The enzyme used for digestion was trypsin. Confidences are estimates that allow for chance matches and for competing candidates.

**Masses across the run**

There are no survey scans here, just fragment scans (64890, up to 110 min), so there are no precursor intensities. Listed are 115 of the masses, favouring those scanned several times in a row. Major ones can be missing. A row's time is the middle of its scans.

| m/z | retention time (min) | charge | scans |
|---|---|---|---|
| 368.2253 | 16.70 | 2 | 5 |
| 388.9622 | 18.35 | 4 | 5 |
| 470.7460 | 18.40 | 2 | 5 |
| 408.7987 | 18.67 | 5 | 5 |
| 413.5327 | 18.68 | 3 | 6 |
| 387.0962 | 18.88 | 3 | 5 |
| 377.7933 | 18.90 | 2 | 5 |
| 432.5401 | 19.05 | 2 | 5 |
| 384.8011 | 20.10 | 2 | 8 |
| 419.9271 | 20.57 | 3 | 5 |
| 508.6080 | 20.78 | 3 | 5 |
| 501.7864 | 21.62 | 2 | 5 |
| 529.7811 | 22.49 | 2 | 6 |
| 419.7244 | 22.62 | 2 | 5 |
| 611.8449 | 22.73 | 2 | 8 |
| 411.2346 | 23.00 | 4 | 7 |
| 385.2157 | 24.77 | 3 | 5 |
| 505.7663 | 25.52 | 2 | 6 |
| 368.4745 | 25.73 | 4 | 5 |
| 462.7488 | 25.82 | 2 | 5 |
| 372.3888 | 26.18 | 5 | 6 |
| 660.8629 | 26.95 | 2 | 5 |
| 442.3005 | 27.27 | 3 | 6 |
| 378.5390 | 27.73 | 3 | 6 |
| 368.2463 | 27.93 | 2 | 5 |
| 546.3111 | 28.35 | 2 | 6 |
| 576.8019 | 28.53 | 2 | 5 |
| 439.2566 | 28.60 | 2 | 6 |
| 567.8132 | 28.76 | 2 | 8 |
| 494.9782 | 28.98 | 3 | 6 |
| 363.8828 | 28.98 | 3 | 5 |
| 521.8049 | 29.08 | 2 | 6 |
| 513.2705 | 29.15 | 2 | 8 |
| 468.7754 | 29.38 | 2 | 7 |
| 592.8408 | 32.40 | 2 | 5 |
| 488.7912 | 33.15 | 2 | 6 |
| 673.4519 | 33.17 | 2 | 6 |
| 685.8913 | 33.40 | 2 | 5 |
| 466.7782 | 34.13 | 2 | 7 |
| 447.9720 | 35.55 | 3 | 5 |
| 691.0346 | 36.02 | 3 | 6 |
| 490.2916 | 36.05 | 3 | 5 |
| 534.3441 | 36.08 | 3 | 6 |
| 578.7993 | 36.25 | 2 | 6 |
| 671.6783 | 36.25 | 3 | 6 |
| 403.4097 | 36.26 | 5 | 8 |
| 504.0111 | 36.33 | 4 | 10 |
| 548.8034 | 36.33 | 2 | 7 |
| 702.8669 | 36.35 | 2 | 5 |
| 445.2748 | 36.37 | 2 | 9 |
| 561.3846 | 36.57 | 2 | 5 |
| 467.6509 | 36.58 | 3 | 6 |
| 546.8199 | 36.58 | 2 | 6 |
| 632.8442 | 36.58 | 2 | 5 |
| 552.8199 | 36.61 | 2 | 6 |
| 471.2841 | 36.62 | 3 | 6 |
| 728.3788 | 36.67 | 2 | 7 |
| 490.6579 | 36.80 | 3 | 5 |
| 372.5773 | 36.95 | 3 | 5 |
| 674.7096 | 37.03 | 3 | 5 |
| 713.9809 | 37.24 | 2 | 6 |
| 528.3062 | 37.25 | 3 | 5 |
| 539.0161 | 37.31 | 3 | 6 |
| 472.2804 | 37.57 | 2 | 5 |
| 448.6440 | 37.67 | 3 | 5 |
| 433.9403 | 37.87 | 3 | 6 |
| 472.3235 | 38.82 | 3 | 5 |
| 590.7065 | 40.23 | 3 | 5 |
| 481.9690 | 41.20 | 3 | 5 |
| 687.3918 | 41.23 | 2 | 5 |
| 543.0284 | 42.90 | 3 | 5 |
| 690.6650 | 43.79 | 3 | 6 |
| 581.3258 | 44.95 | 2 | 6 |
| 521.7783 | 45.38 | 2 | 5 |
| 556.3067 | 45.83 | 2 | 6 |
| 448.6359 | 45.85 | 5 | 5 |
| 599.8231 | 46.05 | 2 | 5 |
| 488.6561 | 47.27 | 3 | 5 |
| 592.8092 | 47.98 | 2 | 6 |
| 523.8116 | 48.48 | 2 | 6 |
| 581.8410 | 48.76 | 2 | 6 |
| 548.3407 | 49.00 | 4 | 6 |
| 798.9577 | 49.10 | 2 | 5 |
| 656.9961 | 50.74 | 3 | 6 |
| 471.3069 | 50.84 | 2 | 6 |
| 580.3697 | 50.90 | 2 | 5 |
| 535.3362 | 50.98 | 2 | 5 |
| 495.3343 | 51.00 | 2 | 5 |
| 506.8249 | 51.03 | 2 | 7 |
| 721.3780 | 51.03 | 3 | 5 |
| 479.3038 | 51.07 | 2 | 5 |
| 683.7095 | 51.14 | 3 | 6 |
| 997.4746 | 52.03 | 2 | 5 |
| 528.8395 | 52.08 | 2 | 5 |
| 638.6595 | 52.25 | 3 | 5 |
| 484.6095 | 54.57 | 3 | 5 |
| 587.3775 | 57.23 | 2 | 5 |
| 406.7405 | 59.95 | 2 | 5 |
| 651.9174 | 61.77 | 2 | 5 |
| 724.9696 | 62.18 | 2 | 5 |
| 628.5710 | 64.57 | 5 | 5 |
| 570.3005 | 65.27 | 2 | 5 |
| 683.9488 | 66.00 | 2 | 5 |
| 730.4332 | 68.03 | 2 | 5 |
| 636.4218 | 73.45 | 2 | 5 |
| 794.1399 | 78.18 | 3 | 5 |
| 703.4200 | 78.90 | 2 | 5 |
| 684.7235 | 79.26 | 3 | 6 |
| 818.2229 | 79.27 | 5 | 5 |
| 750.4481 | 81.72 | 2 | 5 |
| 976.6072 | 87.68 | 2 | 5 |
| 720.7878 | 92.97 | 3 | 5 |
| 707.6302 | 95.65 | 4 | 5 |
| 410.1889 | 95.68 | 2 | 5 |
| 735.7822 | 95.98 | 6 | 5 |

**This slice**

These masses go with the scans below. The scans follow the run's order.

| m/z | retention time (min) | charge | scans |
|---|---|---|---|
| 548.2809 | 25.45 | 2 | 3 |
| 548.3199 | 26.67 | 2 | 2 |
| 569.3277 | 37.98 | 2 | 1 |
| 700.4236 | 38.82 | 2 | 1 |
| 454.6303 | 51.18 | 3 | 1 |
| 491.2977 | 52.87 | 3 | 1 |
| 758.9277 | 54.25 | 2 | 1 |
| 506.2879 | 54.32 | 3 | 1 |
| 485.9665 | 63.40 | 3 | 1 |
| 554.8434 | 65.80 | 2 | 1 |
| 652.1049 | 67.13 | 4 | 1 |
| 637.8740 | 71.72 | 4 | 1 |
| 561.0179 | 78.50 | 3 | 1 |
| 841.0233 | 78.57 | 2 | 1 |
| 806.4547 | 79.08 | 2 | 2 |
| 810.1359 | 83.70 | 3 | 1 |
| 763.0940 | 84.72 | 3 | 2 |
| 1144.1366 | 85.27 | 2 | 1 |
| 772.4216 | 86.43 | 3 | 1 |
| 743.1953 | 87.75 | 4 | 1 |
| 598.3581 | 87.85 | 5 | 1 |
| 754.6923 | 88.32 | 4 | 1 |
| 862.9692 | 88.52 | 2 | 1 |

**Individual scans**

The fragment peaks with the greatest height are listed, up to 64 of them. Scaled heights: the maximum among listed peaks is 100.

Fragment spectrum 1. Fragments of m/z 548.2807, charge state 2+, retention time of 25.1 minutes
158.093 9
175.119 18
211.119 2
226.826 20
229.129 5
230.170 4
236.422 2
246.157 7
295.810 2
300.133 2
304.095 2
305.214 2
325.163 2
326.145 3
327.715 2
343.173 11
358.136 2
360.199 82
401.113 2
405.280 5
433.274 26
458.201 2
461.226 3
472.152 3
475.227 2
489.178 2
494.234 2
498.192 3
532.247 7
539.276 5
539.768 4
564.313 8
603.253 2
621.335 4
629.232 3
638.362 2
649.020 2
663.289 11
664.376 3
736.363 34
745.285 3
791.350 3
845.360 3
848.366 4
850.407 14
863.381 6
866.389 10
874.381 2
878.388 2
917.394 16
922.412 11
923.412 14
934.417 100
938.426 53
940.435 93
Ranked matches:
1) (+304.21)-QMGDNAR, 99%
Annotated peaks: 175.119 = y1, 246.157 = y2, 360.199 = y3, 475.227 = y4, 532.247 = y5, 663.289 = y6, 433.274 = b1, 564.313 = b2, 621.335 = b3, 736.363 = b4, 850.407 = b5, 158.093 = y1-17, 229.129 = y2-17, 343.173 = y3-17, 458.201 = y4-17, 405.280 = a1, 539.276 = precursor-18^2+, 539.768 = precursor-17^2+, 304.095 = int MGD, 358.136 = int GDNA, 305.214 = intact tag

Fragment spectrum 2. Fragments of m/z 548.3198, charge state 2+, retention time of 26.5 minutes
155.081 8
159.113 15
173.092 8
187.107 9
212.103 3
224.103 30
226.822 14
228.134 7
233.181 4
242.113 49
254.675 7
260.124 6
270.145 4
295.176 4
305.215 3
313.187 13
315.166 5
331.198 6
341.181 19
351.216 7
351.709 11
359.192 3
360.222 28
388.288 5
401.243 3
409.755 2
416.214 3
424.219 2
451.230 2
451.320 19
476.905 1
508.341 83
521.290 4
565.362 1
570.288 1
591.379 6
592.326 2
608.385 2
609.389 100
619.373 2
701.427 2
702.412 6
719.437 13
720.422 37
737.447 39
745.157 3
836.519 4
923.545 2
Ranked matches:
1) ATSVQTGK(+304.21), 99%
Annotated peaks: 451.320 = y1, 508.341 = y2, 609.389 = y3, 737.447 = y4, 836.519 = y5, 923.545 = y6, 173.092 = b2, 260.124 = b3, 359.192 = b4, 591.379 = y3-18, 719.437 = y4-18, 720.422 = y4-17, 360.222 = y4-18^2+, 409.755 = y5-18^2+, 155.081 = b2-18, 242.113 = b3-18, 341.181 = b4-18, 570.288 = b6-18, 331.198 = a4, 159.113 = int SV-28, 187.107 = int SV, 228.134 = int VQ, 315.166 = int SVQ, 416.214 = int TSVQ, 305.215 = intact tag

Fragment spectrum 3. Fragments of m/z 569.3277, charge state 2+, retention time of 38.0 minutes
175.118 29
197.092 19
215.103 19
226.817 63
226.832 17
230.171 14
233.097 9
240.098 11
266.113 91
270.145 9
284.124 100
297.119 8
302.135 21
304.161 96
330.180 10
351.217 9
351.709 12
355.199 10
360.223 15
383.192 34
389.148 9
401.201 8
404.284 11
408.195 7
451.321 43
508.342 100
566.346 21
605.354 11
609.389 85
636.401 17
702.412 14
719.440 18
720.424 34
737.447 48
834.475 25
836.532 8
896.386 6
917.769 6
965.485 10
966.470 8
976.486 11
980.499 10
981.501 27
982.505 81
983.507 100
Against scan 2, this peptide measures about 42.02 Da heavier. Recurring here: scan 2's y1, y2, y3 and y4. Shifted by that mass: that scan's b2 to 215.103, b3 to 302.135, b4 to 401.201.
Ranked matches:
1) (+42.01)-ATSVQTGK(+304.21), 99%
Annotated peaks: 451.321 = y1, 508.342 = y2, 609.389 = y3, 737.447 = y4, 215.103 = b2, 302.135 = b3, 401.201 = b4, 719.440 = y4-18, 720.424 = y4-17, 360.223 = y4-18^2+, 197.092 = b2-18, 284.124 = b3-18, 383.192 = b4-18

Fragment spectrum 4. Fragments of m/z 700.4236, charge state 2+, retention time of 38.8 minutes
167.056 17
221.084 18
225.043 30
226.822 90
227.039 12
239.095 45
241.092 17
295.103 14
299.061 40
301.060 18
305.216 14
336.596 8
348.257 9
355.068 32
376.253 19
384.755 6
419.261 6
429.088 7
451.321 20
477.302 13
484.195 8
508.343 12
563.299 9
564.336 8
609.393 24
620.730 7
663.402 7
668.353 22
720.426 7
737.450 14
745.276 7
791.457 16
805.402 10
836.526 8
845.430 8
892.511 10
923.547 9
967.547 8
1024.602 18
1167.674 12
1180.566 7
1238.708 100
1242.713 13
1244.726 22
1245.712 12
Relative to scan 2, this peptide measures about 304.21 Da heavier. The peaks in common include scan 2's y1, y2, y3, y4, y5 and y6. Shifted by that mass: scan 2's b2 to 477.302, b3 to 564.336, b4 to 663.402.
Ranked matches:
1) (+304.21)-ATSVQTGK(+304.21), 99%
Annotated peaks: 451.321 = y1, 508.343 = y2, 609.393 = y3, 737.450 = y4, 836.526 = y5, 923.547 = y6, 1024.602 = y7, 376.253 = b1, 477.302 = b2, 564.336 = b3, 663.402 = b4, 791.457 = b5, 892.511 = b6, 720.426 = y4-17, 348.257 = a1, 305.216 = intact tag

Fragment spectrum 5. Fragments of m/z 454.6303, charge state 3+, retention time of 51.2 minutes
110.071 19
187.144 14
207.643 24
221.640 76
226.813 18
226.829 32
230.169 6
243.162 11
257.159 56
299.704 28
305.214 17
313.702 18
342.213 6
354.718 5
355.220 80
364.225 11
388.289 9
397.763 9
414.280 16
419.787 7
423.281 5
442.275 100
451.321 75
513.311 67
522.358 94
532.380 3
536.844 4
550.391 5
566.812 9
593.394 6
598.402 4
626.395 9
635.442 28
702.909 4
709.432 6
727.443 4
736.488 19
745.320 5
Ranked matches:
1) (+304.21)-HALTLAK(+304.21), 99%
Annotated peaks: 451.321 = y1, 522.358 = y2, 635.442 = y3, 736.488 = y4, 442.275 = b1, 221.640 = b1^2+, 513.311 = b2, 257.159 = b2^2+, 626.395 = b3, 313.702 = b3^2+, 727.443 = b4, 364.225 = b4^2+, 709.432 = b4-18, 355.220 = b4-18^2+, 414.280 = a1, 598.402 = a3, 110.071 = H immonium, 305.214 = intact tag

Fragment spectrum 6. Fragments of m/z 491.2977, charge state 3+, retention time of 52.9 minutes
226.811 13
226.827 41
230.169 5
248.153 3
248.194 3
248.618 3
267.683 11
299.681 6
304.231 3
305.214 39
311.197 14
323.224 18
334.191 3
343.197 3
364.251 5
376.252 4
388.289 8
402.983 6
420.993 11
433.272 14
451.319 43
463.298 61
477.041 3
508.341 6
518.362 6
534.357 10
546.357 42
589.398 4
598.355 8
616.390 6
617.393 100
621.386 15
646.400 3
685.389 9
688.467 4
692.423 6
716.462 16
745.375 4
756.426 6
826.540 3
Ranked matches:
1) (+304.21)-AGLAVASM(+15.99)K(+304.21), 99%
Annotated peaks: 451.319 = y1, 598.355 = y2, 299.681 = y2^2+, 685.389 = y3, 343.197 = y3^2+, 756.426 = y4, 376.252 = b1, 433.272 = b2, 546.357 = b3, 617.393 = b4, 716.462 = b5, 534.357 = y2-64, 267.683 = y2-64^2+, 621.386 = y3-64, 311.197 = y3-64^2+, 334.191 = y3-18^2+, 692.423 = y4-64, 518.362 = a3, 589.398 = a4, 688.467 = a5, 305.214 = intact tag

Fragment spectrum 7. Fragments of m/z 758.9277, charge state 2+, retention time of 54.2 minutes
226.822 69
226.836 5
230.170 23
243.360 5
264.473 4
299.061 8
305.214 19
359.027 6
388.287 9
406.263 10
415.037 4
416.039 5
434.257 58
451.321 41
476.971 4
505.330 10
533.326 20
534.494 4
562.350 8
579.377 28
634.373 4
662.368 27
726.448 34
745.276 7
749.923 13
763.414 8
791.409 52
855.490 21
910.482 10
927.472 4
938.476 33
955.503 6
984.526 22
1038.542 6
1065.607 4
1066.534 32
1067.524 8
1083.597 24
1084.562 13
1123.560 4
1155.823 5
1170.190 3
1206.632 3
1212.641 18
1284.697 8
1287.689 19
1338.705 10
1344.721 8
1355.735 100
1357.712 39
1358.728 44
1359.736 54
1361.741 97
Ranked matches:
1) (+304.21)-EVEEFQK(+304.21), 99%
Annotated peaks: 451.321 = y1, 579.377 = y2, 726.448 = y3, 855.490 = y4, 984.526 = y5, 1083.597 = y6, 434.257 = b1, 533.326 = b2, 662.368 = b3, 791.409 = b4, 938.476 = b5, 1066.534 = b6, 562.350 = y2-17, 406.263 = a1, 505.330 = a2, 634.373 = a3, 763.414 = a4, 910.482 = a5, 1038.542 = a6, 749.923 = precursor-18^2+, 305.214 = intact tag

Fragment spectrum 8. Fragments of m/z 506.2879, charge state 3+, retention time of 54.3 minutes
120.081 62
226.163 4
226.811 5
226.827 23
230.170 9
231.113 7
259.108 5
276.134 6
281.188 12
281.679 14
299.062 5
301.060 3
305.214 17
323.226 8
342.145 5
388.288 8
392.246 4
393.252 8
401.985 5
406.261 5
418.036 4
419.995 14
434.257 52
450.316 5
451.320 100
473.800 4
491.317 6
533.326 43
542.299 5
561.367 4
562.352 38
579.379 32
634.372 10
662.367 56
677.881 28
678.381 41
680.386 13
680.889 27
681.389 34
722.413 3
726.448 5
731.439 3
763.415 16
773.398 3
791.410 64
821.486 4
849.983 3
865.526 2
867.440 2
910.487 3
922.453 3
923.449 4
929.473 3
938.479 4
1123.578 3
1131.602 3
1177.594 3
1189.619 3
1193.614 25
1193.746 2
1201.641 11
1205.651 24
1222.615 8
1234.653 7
The same neutral mass as scan 7, in a different charge state and at about the same time. The peaks in common include scan 7's b1, b2, b3, b4, b5, y1, y2 and y3.
Ranked matches:
1) (+304.21)-EVEEFQK(+304.21), 99%
Annotated peaks: 451.320 = y1, 226.163 = y1^2+, 579.379 = y2, 726.448 = y3, 542.299 = y6^2+, 434.257 = b1, 533.326 = b2, 662.367 = b3, 791.410 = b4, 938.479 = b5, 561.367 = y2-18, 562.352 = y2-17, 281.679 = y2-17^2+, 773.398 = b4-18, 406.261 = a1, 634.372 = a3, 763.415 = a4, 910.487 = a5, 276.134 = int FQ, 120.081 = F immonium, 305.214 = intact tag

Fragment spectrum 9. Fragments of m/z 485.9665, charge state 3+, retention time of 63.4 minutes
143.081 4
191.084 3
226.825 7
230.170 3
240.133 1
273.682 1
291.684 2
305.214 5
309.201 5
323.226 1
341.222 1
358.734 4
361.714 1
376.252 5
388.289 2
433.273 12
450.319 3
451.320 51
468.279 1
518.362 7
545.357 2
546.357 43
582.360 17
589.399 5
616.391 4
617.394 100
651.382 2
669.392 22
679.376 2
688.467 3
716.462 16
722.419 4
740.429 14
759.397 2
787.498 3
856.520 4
Relative to scan 6, the neutral mass is about 15.99 Da lighter. Recurring here: that scan's b1, b2, b3, b4, b5 and y1. Shifted by that mass, divided by the ion's charge: scan 6's y2 to 582.360, y2^2+ to 291.684, y3 to 669.392, y4 to 740.429.
Ranked matches:
1) (+304.21)-AGLAVASMK(+304.21), 99%
Annotated peaks: 451.320 = y1, 582.360 = y2, 291.684 = y2^2+, 669.392 = y3, 740.429 = y4, 376.252 = b1, 433.273 = b2, 546.357 = b3, 617.394 = b4, 716.462 = b5, 787.498 = b6, 651.382 = y3-18, 722.419 = y4-18, 361.714 = y4-18^2+, 856.520 = b7-18, 518.362 = a3, 589.399 = a4, 688.467 = a5, 305.214 = intact tag

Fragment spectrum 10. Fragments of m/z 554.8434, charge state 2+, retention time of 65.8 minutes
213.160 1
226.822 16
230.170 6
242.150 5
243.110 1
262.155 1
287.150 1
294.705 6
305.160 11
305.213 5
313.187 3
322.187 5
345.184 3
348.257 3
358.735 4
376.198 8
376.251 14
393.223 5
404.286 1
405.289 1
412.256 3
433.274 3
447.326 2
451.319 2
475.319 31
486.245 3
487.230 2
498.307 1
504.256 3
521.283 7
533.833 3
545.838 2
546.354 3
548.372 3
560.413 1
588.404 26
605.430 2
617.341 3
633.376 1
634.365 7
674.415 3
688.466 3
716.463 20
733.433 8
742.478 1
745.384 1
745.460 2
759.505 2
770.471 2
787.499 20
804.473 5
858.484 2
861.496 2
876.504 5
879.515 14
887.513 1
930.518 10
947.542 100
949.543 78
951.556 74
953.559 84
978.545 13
Ranked matches:
1) (+304.21)-AVLQAFR, 99%
Annotated peaks: 322.187 = y2, 393.223 = y3, 521.283 = y4, 634.365 = y5, 733.433 = y6, 376.251 = b1, 475.319 = b2, 588.404 = b3, 716.463 = b4, 787.499 = b5, 305.160 = y2-17, 376.198 = y3-17, 504.256 = y4-17, 617.341 = y5-17, 770.471 = b5-17, 348.257 = a1, 447.326 = a2, 560.413 = a3, 688.466 = a4, 759.505 = a5, 545.838 = precursor-18^2+, 313.187 = int LQA, 412.256 = int VLQA, 305.213 = intact tag

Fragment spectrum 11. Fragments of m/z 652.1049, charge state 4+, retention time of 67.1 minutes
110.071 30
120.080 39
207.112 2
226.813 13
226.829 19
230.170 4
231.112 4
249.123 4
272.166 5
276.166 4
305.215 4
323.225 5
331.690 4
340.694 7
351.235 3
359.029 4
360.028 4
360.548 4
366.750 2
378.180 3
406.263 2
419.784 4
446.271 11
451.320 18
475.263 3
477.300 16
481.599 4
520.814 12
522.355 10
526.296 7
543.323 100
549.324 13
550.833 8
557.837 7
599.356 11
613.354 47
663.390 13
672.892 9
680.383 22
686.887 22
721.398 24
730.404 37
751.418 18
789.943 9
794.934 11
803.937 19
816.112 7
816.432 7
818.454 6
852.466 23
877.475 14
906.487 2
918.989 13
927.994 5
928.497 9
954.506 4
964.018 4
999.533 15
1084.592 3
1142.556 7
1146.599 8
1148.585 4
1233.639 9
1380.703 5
Ranked matches:
1) (+304.21)-TK(+304.21)DSGQFSFFTAHPGITR, 99%
Annotated peaks: 276.166 = y2, 446.271 = y4, 543.323 = y5, 272.166 = y5^2+, 680.383 = y6, 340.694 = y6^2+, 751.418 = y7, 852.466 = y8, 999.533 = y9, 1146.599 = y10, 1233.639 = y11, 1380.703 = y12, 406.263 = b1, 419.784 = b2^2+, 477.300 = b3^2+, 520.814 = b4^2+, 549.324 = b5^2+, 613.354 = b6^2+, 686.887 = b7^2+, 730.404 = b8^2+, 803.937 = b9^2+, 877.475 = b10^2+, 927.994 = b11^2+, 526.296 = y5-17, 331.690 = y6-18^2+, 721.398 = b8-18^2+, 794.934 = b9-18^2+, 918.989 = b11-18^2+, 954.506 = b12-18^2+, 231.112 = int FT-18, 249.123 = int FT, 110.071 = H immonium, 120.080 = F immonium, 305.215 = intact tag, 928.497 = b11^2+ iso1

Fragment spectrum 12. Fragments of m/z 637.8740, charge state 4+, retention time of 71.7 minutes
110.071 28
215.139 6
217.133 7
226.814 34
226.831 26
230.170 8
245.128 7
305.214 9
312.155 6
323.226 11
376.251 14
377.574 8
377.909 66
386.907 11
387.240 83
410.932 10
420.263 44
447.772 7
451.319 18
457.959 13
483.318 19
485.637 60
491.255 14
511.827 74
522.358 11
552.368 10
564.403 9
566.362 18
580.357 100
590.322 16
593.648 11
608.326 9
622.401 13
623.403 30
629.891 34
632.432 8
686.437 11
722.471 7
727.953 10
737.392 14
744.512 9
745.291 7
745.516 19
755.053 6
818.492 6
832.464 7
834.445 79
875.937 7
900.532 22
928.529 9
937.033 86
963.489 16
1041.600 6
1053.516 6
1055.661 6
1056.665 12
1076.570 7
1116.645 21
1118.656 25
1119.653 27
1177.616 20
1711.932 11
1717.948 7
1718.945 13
Ranked matches:
1) (+304.21)-LK(+304.21)DGHVITIEPFVSTGAR, 99%
Annotated peaks: 491.255 = y5, 590.322 = y6, 737.392 = y7, 834.445 = y8, 963.489 = y9, 1076.570 = y10, 1177.616 = y11, 483.318 = b3^2+, 511.827 = b4^2+, 580.357 = b5^2+, 387.240 = b5^3+, 629.891 = b6^2+, 420.263 = b6^3+, 686.437 = b7^2+, 457.959 = b7^3+, 727.953 = b8-18^2+, 215.139 = int IT, 217.133 = int PF-28, 245.128 = int PF, 110.071 = H immonium, 305.214 = intact tag

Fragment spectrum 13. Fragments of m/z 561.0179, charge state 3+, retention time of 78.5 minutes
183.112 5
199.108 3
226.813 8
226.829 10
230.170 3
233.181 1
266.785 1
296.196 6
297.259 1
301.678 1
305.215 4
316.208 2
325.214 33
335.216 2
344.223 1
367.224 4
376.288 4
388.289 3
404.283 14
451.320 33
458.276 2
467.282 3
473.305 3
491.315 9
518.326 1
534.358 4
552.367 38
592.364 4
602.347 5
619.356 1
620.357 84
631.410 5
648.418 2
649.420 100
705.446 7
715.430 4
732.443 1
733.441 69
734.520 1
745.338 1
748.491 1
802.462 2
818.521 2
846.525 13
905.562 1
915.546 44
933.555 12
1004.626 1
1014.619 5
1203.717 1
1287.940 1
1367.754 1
Ranked matches:
1) (+304.21)-VSELLSVPTK(+304.21), 99%
Annotated peaks: 451.320 = y1, 552.367 = y2, 649.420 = y3, 325.214 = y3^2+, 748.491 = y4, 404.283 = b1, 491.315 = b2, 620.357 = b3, 733.441 = b4, 846.525 = b5, 933.555 = b6, 534.358 = y2-18, 631.410 = y3-18, 316.208 = y3-18^2+, 473.305 = b2-18, 602.347 = b3-18, 715.430 = b4-18, 915.546 = b6-18, 1014.619 = b7-18, 376.288 = a1, 592.364 = a3, 705.446 = a4, 905.562 = a6, 199.108 = int PT, 305.215 = intact tag

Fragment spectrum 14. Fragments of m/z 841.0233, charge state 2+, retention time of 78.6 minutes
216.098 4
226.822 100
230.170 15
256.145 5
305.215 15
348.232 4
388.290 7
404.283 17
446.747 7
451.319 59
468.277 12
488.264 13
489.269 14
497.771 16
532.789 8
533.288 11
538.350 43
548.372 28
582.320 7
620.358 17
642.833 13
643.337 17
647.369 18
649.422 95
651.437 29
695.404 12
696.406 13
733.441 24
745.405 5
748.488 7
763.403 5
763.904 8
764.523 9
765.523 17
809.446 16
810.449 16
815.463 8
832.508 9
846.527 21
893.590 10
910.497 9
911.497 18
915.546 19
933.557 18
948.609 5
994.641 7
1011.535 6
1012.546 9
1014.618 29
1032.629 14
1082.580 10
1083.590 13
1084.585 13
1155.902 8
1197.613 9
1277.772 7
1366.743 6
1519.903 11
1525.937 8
The same neutral mass as scan 13, at another charge and at about the same time. The peaks in common include scan 13's b1, b3, b4, b5, b6, y1, y3 and y4.
Ranked matches:
1) (+304.21)-VSELLSVPTK(+304.21), 99%
Annotated peaks: 451.319 = y1, 649.422 = y3, 748.488 = y4, 948.609 = y6, 1277.772 = y9, 404.283 = b1, 620.358 = b3, 733.441 = b4, 846.527 = b5, 933.557 = b6, 1032.629 = b7, 915.546 = b6-18, 1014.618 = b7-18, 832.508 = precursor-17^2+, 305.215 = intact tag
Looks chimeric with: (+304.21)-YNLNTTANSQLTGALLSK(+304.21), 3+, precursor 839.81. Ions: 538.350 = y2, 582.320 = b2, 651.437 = y3, 695.404 = b3, 764.523 = y4, 809.446 = b4, 910.497 = b5, 1082.580 = b7

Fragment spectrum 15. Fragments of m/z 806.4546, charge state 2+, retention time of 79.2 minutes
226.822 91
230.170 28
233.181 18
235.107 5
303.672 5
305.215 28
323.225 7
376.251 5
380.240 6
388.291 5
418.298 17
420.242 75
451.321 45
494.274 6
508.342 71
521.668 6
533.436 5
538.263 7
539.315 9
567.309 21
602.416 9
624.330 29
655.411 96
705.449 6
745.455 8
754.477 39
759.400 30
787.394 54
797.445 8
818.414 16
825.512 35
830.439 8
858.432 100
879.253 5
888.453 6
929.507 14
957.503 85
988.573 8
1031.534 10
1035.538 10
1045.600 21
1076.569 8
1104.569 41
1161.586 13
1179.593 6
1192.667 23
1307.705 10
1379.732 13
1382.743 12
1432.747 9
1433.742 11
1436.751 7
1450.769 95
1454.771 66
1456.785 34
Ranked matches:
1) (+304.21)-DFGYAVFGK(+304.21), 99%
Annotated peaks: 451.321 = y1, 508.342 = y2, 655.411 = y3, 754.477 = y4, 825.512 = y5, 988.573 = y6, 1045.600 = y7, 1192.667 = y8, 420.242 = b1, 567.309 = b2, 624.330 = b3, 787.394 = b4, 858.432 = b5, 957.503 = b6, 1104.569 = b7, 1161.586 = b8, 539.315 = a2, 759.400 = a4, 830.439 = a5, 929.507 = a6, 1076.569 = a7, 797.445 = precursor-18^2+, 235.107 = int YA, 305.215 = intact tag

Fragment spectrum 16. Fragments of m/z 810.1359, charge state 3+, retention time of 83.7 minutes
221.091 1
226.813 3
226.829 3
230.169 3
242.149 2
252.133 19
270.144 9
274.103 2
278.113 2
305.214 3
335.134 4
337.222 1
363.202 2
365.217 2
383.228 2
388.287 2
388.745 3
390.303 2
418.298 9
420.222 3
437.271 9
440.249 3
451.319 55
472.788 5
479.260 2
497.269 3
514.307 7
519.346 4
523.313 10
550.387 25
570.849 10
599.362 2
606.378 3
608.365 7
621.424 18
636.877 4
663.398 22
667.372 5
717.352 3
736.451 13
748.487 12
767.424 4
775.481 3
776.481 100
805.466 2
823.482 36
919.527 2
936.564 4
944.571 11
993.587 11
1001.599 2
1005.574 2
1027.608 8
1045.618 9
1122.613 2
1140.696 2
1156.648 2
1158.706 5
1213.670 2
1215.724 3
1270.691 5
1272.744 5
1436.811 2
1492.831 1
Ranked matches:
1) (+304.21)-ITSGLPATLGGYGISDAVK(+304.21), 99%
Annotated peaks: 451.319 = y1, 550.387 = y2, 621.424 = y3, 736.451 = y4, 823.482 = y5, 936.564 = y6, 993.587 = y7, 1156.648 = y8, 1213.670 = y9, 1270.691 = y10, 418.298 = b1, 519.346 = b2, 606.378 = b3, 663.398 = b4, 776.481 = b5, 944.571 = b7, 1045.618 = b8, 1158.706 = b9, 1215.724 = b10, 1272.744 = b11, 1492.831 = b13, 805.466 = y5-18, 1027.608 = b8-18, 1140.696 = b9-18, 390.303 = a1, 748.487 = a5, 221.091 = int GY, 252.133 = int PAT-18, 270.144 = int PAT, 274.103 = int SDA, 278.113 = int GGY, 335.134 = int GGYG, 383.228 = int LPAT, 440.249 = int PATLG, 497.269 = int PATLGG, 305.214 = intact tag

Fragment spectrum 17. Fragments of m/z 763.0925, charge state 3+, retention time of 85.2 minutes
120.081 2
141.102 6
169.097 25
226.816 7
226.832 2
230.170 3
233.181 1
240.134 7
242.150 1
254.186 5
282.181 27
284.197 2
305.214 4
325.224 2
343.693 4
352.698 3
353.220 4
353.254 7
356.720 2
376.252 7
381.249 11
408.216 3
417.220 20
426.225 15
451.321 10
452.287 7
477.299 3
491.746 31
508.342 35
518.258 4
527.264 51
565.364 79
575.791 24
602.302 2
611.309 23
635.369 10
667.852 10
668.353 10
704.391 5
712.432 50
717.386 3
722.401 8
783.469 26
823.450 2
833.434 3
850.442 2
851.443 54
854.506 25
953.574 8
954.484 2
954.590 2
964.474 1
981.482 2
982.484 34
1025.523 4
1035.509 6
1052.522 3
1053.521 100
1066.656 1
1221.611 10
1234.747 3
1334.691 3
Ranked matches:
1) (+304.21)-ATGTSEMAPALVAAFGGK(+304.21), 99%
Annotated peaks: 451.321 = y1, 508.342 = y2, 565.364 = y3, 712.432 = y4, 356.720 = y4^2+, 783.469 = y5, 854.506 = y6, 953.574 = y7, 1066.656 = y8, 1234.747 = y10, 376.252 = b1, 477.299 = b2, 635.369 = b4, 722.401 = b5, 851.443 = b6, 982.484 = b7, 1053.521 = b8, 1221.611 = b10, 1334.691 = b11, 704.391 = b5-18, 833.434 = b6-18, 964.474 = b7-18, 1035.509 = b8-18, 823.450 = a6, 954.484 = a7, 1025.523 = a8, 141.102 = int AP-28, 169.097 = int AP, 240.134 = int APA, 242.150 = int VAA, 282.181 = int PAL, 284.197 = int ALV, 353.220 = int APAL, 381.249 = int PALV, 452.287 = int PALVA, 120.081 = F immonium, 305.214 = intact tag

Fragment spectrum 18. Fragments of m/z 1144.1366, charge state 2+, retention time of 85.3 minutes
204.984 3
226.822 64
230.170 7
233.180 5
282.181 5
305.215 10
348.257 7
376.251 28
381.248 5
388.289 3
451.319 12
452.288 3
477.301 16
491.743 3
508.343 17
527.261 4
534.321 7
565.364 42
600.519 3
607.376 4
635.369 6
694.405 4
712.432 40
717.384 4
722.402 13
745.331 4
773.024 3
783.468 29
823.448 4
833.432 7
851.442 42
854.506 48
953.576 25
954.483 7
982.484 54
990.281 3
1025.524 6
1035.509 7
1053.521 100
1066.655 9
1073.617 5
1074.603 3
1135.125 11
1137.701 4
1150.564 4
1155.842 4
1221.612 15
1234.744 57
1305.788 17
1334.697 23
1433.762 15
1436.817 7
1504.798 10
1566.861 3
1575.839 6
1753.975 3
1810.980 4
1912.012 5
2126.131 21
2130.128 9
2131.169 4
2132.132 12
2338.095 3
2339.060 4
The same neutral mass as scan 17, at another charge and at about the same time. Shared peaks include that scan's y2, y3, y4, y5, y6, y7, y8 and y10.
Ranked matches:
1) (+304.21)-ATGTSEMAPALVAAFGGK(+304.21), 99%
Annotated peaks: 451.319 = y1, 508.343 = y2, 565.364 = y3, 712.432 = y4, 783.468 = y5, 854.506 = y6, 953.576 = y7, 1066.655 = y8, 1137.701 = y9, 1234.744 = y10, 1305.788 = y11, 1436.817 = y12, 1810.980 = y16, 1912.012 = y17, 376.251 = b1, 477.301 = b2, 534.321 = b3, 635.369 = b4, 722.402 = b5, 851.442 = b6, 982.484 = b7, 1053.521 = b8, 1150.564 = b9, 1221.612 = b10, 1334.697 = b11, 1433.762 = b12, 1504.798 = b13, 1575.839 = b14, 833.432 = b6-18, 1035.509 = b8-18, 348.257 = a1, 607.376 = a4, 694.405 = a5, 823.448 = a6, 954.483 = a7, 1025.524 = a8, 1135.125 = precursor-18^2+, 282.181 = int PAL, 381.248 = int PALV, 452.288 = int PALVA, 305.215 = intact tag

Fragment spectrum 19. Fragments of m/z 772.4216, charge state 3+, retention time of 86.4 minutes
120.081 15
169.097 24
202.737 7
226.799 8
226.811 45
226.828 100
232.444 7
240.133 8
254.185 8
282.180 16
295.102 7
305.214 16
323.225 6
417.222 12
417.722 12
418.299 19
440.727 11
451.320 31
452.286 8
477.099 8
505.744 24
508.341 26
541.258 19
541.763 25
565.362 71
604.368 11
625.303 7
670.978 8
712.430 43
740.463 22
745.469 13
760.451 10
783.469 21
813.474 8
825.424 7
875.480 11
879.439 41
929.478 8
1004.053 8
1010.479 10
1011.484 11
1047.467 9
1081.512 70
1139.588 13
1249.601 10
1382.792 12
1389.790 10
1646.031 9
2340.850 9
Ranked matches:
1) (+304.21)-ATGTS(+27.99)EMAPALVAAFGGK(+304.21), 40%
2) (+304.21)-ATGT(+27.99)SEMAPALVAAFGGK(+304.21), 25%
3) (+304.21)-AT(+27.99)GTSEMAPALVAAFGGK(+304.21), 25%
Annotated peaks for the leading candidate: 451.320 = y1, 508.341 = y2, 565.362 = y3, 712.430 = y4, 783.469 = y5, 879.439 = b6, 1010.479 = b7, 1081.512 = b8, 1249.601 = b10, 240.133 = int APA, 282.180 = int PAL, 452.286 = int PALVA, 120.081 = F immonium, 305.214 = intact tag, 1011.484 = b7 iso1

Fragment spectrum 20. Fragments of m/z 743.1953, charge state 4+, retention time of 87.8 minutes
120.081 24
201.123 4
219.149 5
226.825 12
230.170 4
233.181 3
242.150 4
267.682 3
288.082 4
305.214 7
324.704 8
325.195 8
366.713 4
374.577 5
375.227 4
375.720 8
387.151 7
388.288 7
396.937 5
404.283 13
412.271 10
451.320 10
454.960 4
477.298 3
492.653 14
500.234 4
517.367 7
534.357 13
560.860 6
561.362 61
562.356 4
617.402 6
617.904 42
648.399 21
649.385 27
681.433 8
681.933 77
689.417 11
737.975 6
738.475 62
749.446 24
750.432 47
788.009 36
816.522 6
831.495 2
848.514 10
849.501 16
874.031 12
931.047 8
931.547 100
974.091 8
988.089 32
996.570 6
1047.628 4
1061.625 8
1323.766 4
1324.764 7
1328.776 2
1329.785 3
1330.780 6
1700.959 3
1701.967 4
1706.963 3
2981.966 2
Ranked matches:
1) (+304.21)-VLGDK(+304.21)IQLVGDDLFVTNT(-18.01)K(+304.21), 90%
Annotated peaks: 451.320 = y1, 534.357 = y2, 267.682 = y2^2+, 648.399 = y3, 324.704 = y3^2+, 749.446 = y4, 375.227 = y4^2+, 848.514 = y5, 404.283 = b1, 517.367 = b2, 689.417 = b4, 561.362 = b5^2+, 617.904 = b6^2+, 681.933 = b7^2+, 738.475 = b8^2+, 788.009 = b9^2+, 816.522 = b10^2+, 874.031 = b11^2+, 931.547 = b12^2+, 988.089 = b13^2+, 1061.625 = b14^2+, 366.713 = y4-17^2+, 831.495 = y5-17, 201.123 = int VT, 242.150 = int IQ, 288.082 = int GDD, 387.151 = int VGDD, 120.081 = F immonium, 305.214 = intact tag

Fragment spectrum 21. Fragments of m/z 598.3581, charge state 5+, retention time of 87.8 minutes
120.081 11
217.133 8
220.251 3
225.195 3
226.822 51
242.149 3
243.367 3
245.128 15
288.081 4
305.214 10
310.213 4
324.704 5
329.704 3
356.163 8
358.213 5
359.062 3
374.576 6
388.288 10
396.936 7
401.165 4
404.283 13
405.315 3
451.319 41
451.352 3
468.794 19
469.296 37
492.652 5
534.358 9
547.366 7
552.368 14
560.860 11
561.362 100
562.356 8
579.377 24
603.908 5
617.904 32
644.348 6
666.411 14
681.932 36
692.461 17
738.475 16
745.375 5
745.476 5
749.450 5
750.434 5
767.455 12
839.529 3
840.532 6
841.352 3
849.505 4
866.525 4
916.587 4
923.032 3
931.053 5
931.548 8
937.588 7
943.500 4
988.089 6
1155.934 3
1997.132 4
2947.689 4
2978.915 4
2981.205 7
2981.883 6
Compared with scan 20, the neutral mass is about 18.00 Da heavier. Recurring here: that scan's b1, b5^2+, b6^2+, b7^2+, b8^2+, b12^2+, b13^2+ and y1. Moved by the same mass: scan 20's y2 to 552.368, y3 to 666.411, y4 to 767.455, y5 to 866.525.
Ranked matches:
1) (+304.21)-VLGDK(+304.21)IQLVGDDLFVTNTK(+304.21), 99%
Annotated peaks: 451.319 = y1, 552.368 = y2, 666.411 = y3, 767.455 = y4, 866.525 = y5, 404.283 = b1, 561.362 = b5^2+, 617.904 = b6^2+, 681.932 = b7^2+, 738.475 = b8^2+, 931.548 = b12^2+, 988.089 = b13^2+, 534.358 = y2-18, 324.704 = y3-18^2+, 749.450 = y4-18, 750.434 = y4-17, 849.505 = y5-17, 923.032 = b12-17^2+, 242.149 = int IQ, 288.081 = int GDD, 401.165 = int GDDL, 120.081 = F immonium, 305.214 = intact tag

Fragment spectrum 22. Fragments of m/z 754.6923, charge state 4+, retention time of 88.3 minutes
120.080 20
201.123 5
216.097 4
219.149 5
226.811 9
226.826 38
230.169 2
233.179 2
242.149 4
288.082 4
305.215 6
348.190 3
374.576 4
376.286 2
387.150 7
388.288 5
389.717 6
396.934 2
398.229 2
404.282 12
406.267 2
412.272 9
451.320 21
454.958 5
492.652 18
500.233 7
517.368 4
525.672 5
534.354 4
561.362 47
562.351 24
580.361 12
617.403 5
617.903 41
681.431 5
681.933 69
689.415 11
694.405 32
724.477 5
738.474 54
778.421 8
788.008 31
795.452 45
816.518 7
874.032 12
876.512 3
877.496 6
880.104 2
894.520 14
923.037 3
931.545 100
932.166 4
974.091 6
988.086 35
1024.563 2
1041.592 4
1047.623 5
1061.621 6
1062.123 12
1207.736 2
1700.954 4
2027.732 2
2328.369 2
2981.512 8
Relative to scan 21, the neutral mass is about 27.99 Da heavier. Shared peaks include that scan's b1, b5^2+, b6^2+, b7^2+, b8^2+, b12^2+, b13^2+ and y1. Moved by the same mass: scan 21's y2 to 580.361, y3 to 694.405, y4 to 795.452, y5 to 894.520.
Ranked matches:
1) (+304.21)-VLGDK(+304.21)IQLVGDDLFVTNT(+27.99)K(+304.21), 90%
Annotated peaks: 451.320 = y1, 580.361 = y2, 694.405 = y3, 795.452 = y4, 398.229 = y4^2+, 894.520 = y5, 1041.592 = y6, 404.282 = b1, 517.368 = b2, 689.415 = b4, 561.362 = b5^2+, 617.903 = b6^2+, 681.933 = b7^2+, 738.474 = b8^2+, 788.008 = b9^2+, 816.518 = b10^2+, 874.032 = b11^2+, 931.545 = b12^2+, 988.086 = b13^2+, 1061.621 = b14^2+, 562.351 = y2-18, 778.421 = y4-17, 389.717 = y4-17^2+, 876.512 = y5-18, 877.496 = y5-17, 1024.563 = y6-17, 923.037 = b12-17^2+, 376.286 = a1, 201.123 = int VT, 216.097 = int TN, 242.149 = int IQ, 288.082 = int GDD, 348.190 = int FVT, 387.150 = int VGDD, 120.080 = F immonium, 305.215 = intact tag, 1062.123 = b14^2+ iso1

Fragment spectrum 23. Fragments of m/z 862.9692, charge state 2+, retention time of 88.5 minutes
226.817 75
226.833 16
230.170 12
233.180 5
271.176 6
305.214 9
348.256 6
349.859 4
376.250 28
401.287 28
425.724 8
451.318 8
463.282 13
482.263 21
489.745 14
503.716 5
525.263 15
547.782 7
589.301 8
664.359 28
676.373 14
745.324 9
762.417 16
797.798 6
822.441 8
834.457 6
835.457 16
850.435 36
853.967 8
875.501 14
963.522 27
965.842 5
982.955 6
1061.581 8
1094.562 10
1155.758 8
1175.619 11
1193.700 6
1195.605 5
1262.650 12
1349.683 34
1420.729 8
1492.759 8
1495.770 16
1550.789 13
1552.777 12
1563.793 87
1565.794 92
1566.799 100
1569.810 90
Ranked matches:
1) (+304.21)-ASSNWIMTELLR, 99%
Annotated peaks: 401.287 = y3, 762.417 = y6, 875.501 = y7, 1061.581 = y8, 1175.619 = y9, 1262.650 = y10, 1349.683 = y11, 376.250 = b1, 463.282 = b2, 664.359 = b4, 850.435 = b5, 963.522 = b6, 1094.562 = b7, 1195.605 = b8, 271.176 = y2-17, 348.256 = a1, 822.441 = a5, 853.967 = precursor-18^2+, 305.214 = intact tag

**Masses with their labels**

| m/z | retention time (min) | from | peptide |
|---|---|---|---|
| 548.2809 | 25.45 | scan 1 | (+304.21)-QMGDNAR |
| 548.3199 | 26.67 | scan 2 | ATSVQTGK(+304.21) |
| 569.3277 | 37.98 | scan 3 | (+42.01)-ATSVQTGK(+304.21) |
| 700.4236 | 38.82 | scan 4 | (+304.21)-ATSVQTGK(+304.21) |
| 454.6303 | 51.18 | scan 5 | (+304.21)-HALTLAK(+304.21) |
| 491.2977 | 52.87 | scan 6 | (+304.21)-AGLAVASM(+15.99)K(+304.21) |
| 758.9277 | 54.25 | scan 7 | (+304.21)-EVEEFQK(+304.21) |
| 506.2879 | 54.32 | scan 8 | (+304.21)-EVEEFQK(+304.21) |
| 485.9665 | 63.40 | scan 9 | (+304.21)-AGLAVASMK(+304.21) |
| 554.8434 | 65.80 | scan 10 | (+304.21)-AVLQAFR |
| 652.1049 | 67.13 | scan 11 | (+304.21)-TK(+304.21)DSGQFSFFTAHPGITR |
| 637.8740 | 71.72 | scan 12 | (+304.21)-LK(+304.21)DGHVITIEPFVSTGAR |
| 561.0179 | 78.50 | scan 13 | (+304.21)-VSELLSVPTK(+304.21) |
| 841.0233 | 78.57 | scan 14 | (+304.21)-VSELLSVPTK(+304.21) |
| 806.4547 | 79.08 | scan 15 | (+304.21)-DFGYAVFGK(+304.21) |
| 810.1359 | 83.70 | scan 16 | (+304.21)-ITSGLPATLGGYGISDAVK(+304.21) |
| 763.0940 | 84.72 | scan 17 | (+304.21)-ATGTSEMAPALVAAFGGK(+304.21) |
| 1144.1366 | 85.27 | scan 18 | (+304.21)-ATGTSEMAPALVAAFGGK(+304.21) |
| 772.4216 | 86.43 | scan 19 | (+304.21)-ATGTS(+27.99)EMAPALVAAFGGK(+304.21) (site uncertain) |
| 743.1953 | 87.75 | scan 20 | (+304.21)-VLGDK(+304.21)IQLVGDDLFVTNT(-18.01)K(+304.21) |
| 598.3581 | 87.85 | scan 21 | (+304.21)-VLGDK(+304.21)IQLVGDDLFVTNTK(+304.21) |
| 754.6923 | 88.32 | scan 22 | (+304.21)-VLGDK(+304.21)IQLVGDDLFVTNT(+27.99)K(+304.21) |
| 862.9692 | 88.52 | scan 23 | (+304.21)-ASSNWIMTELLR |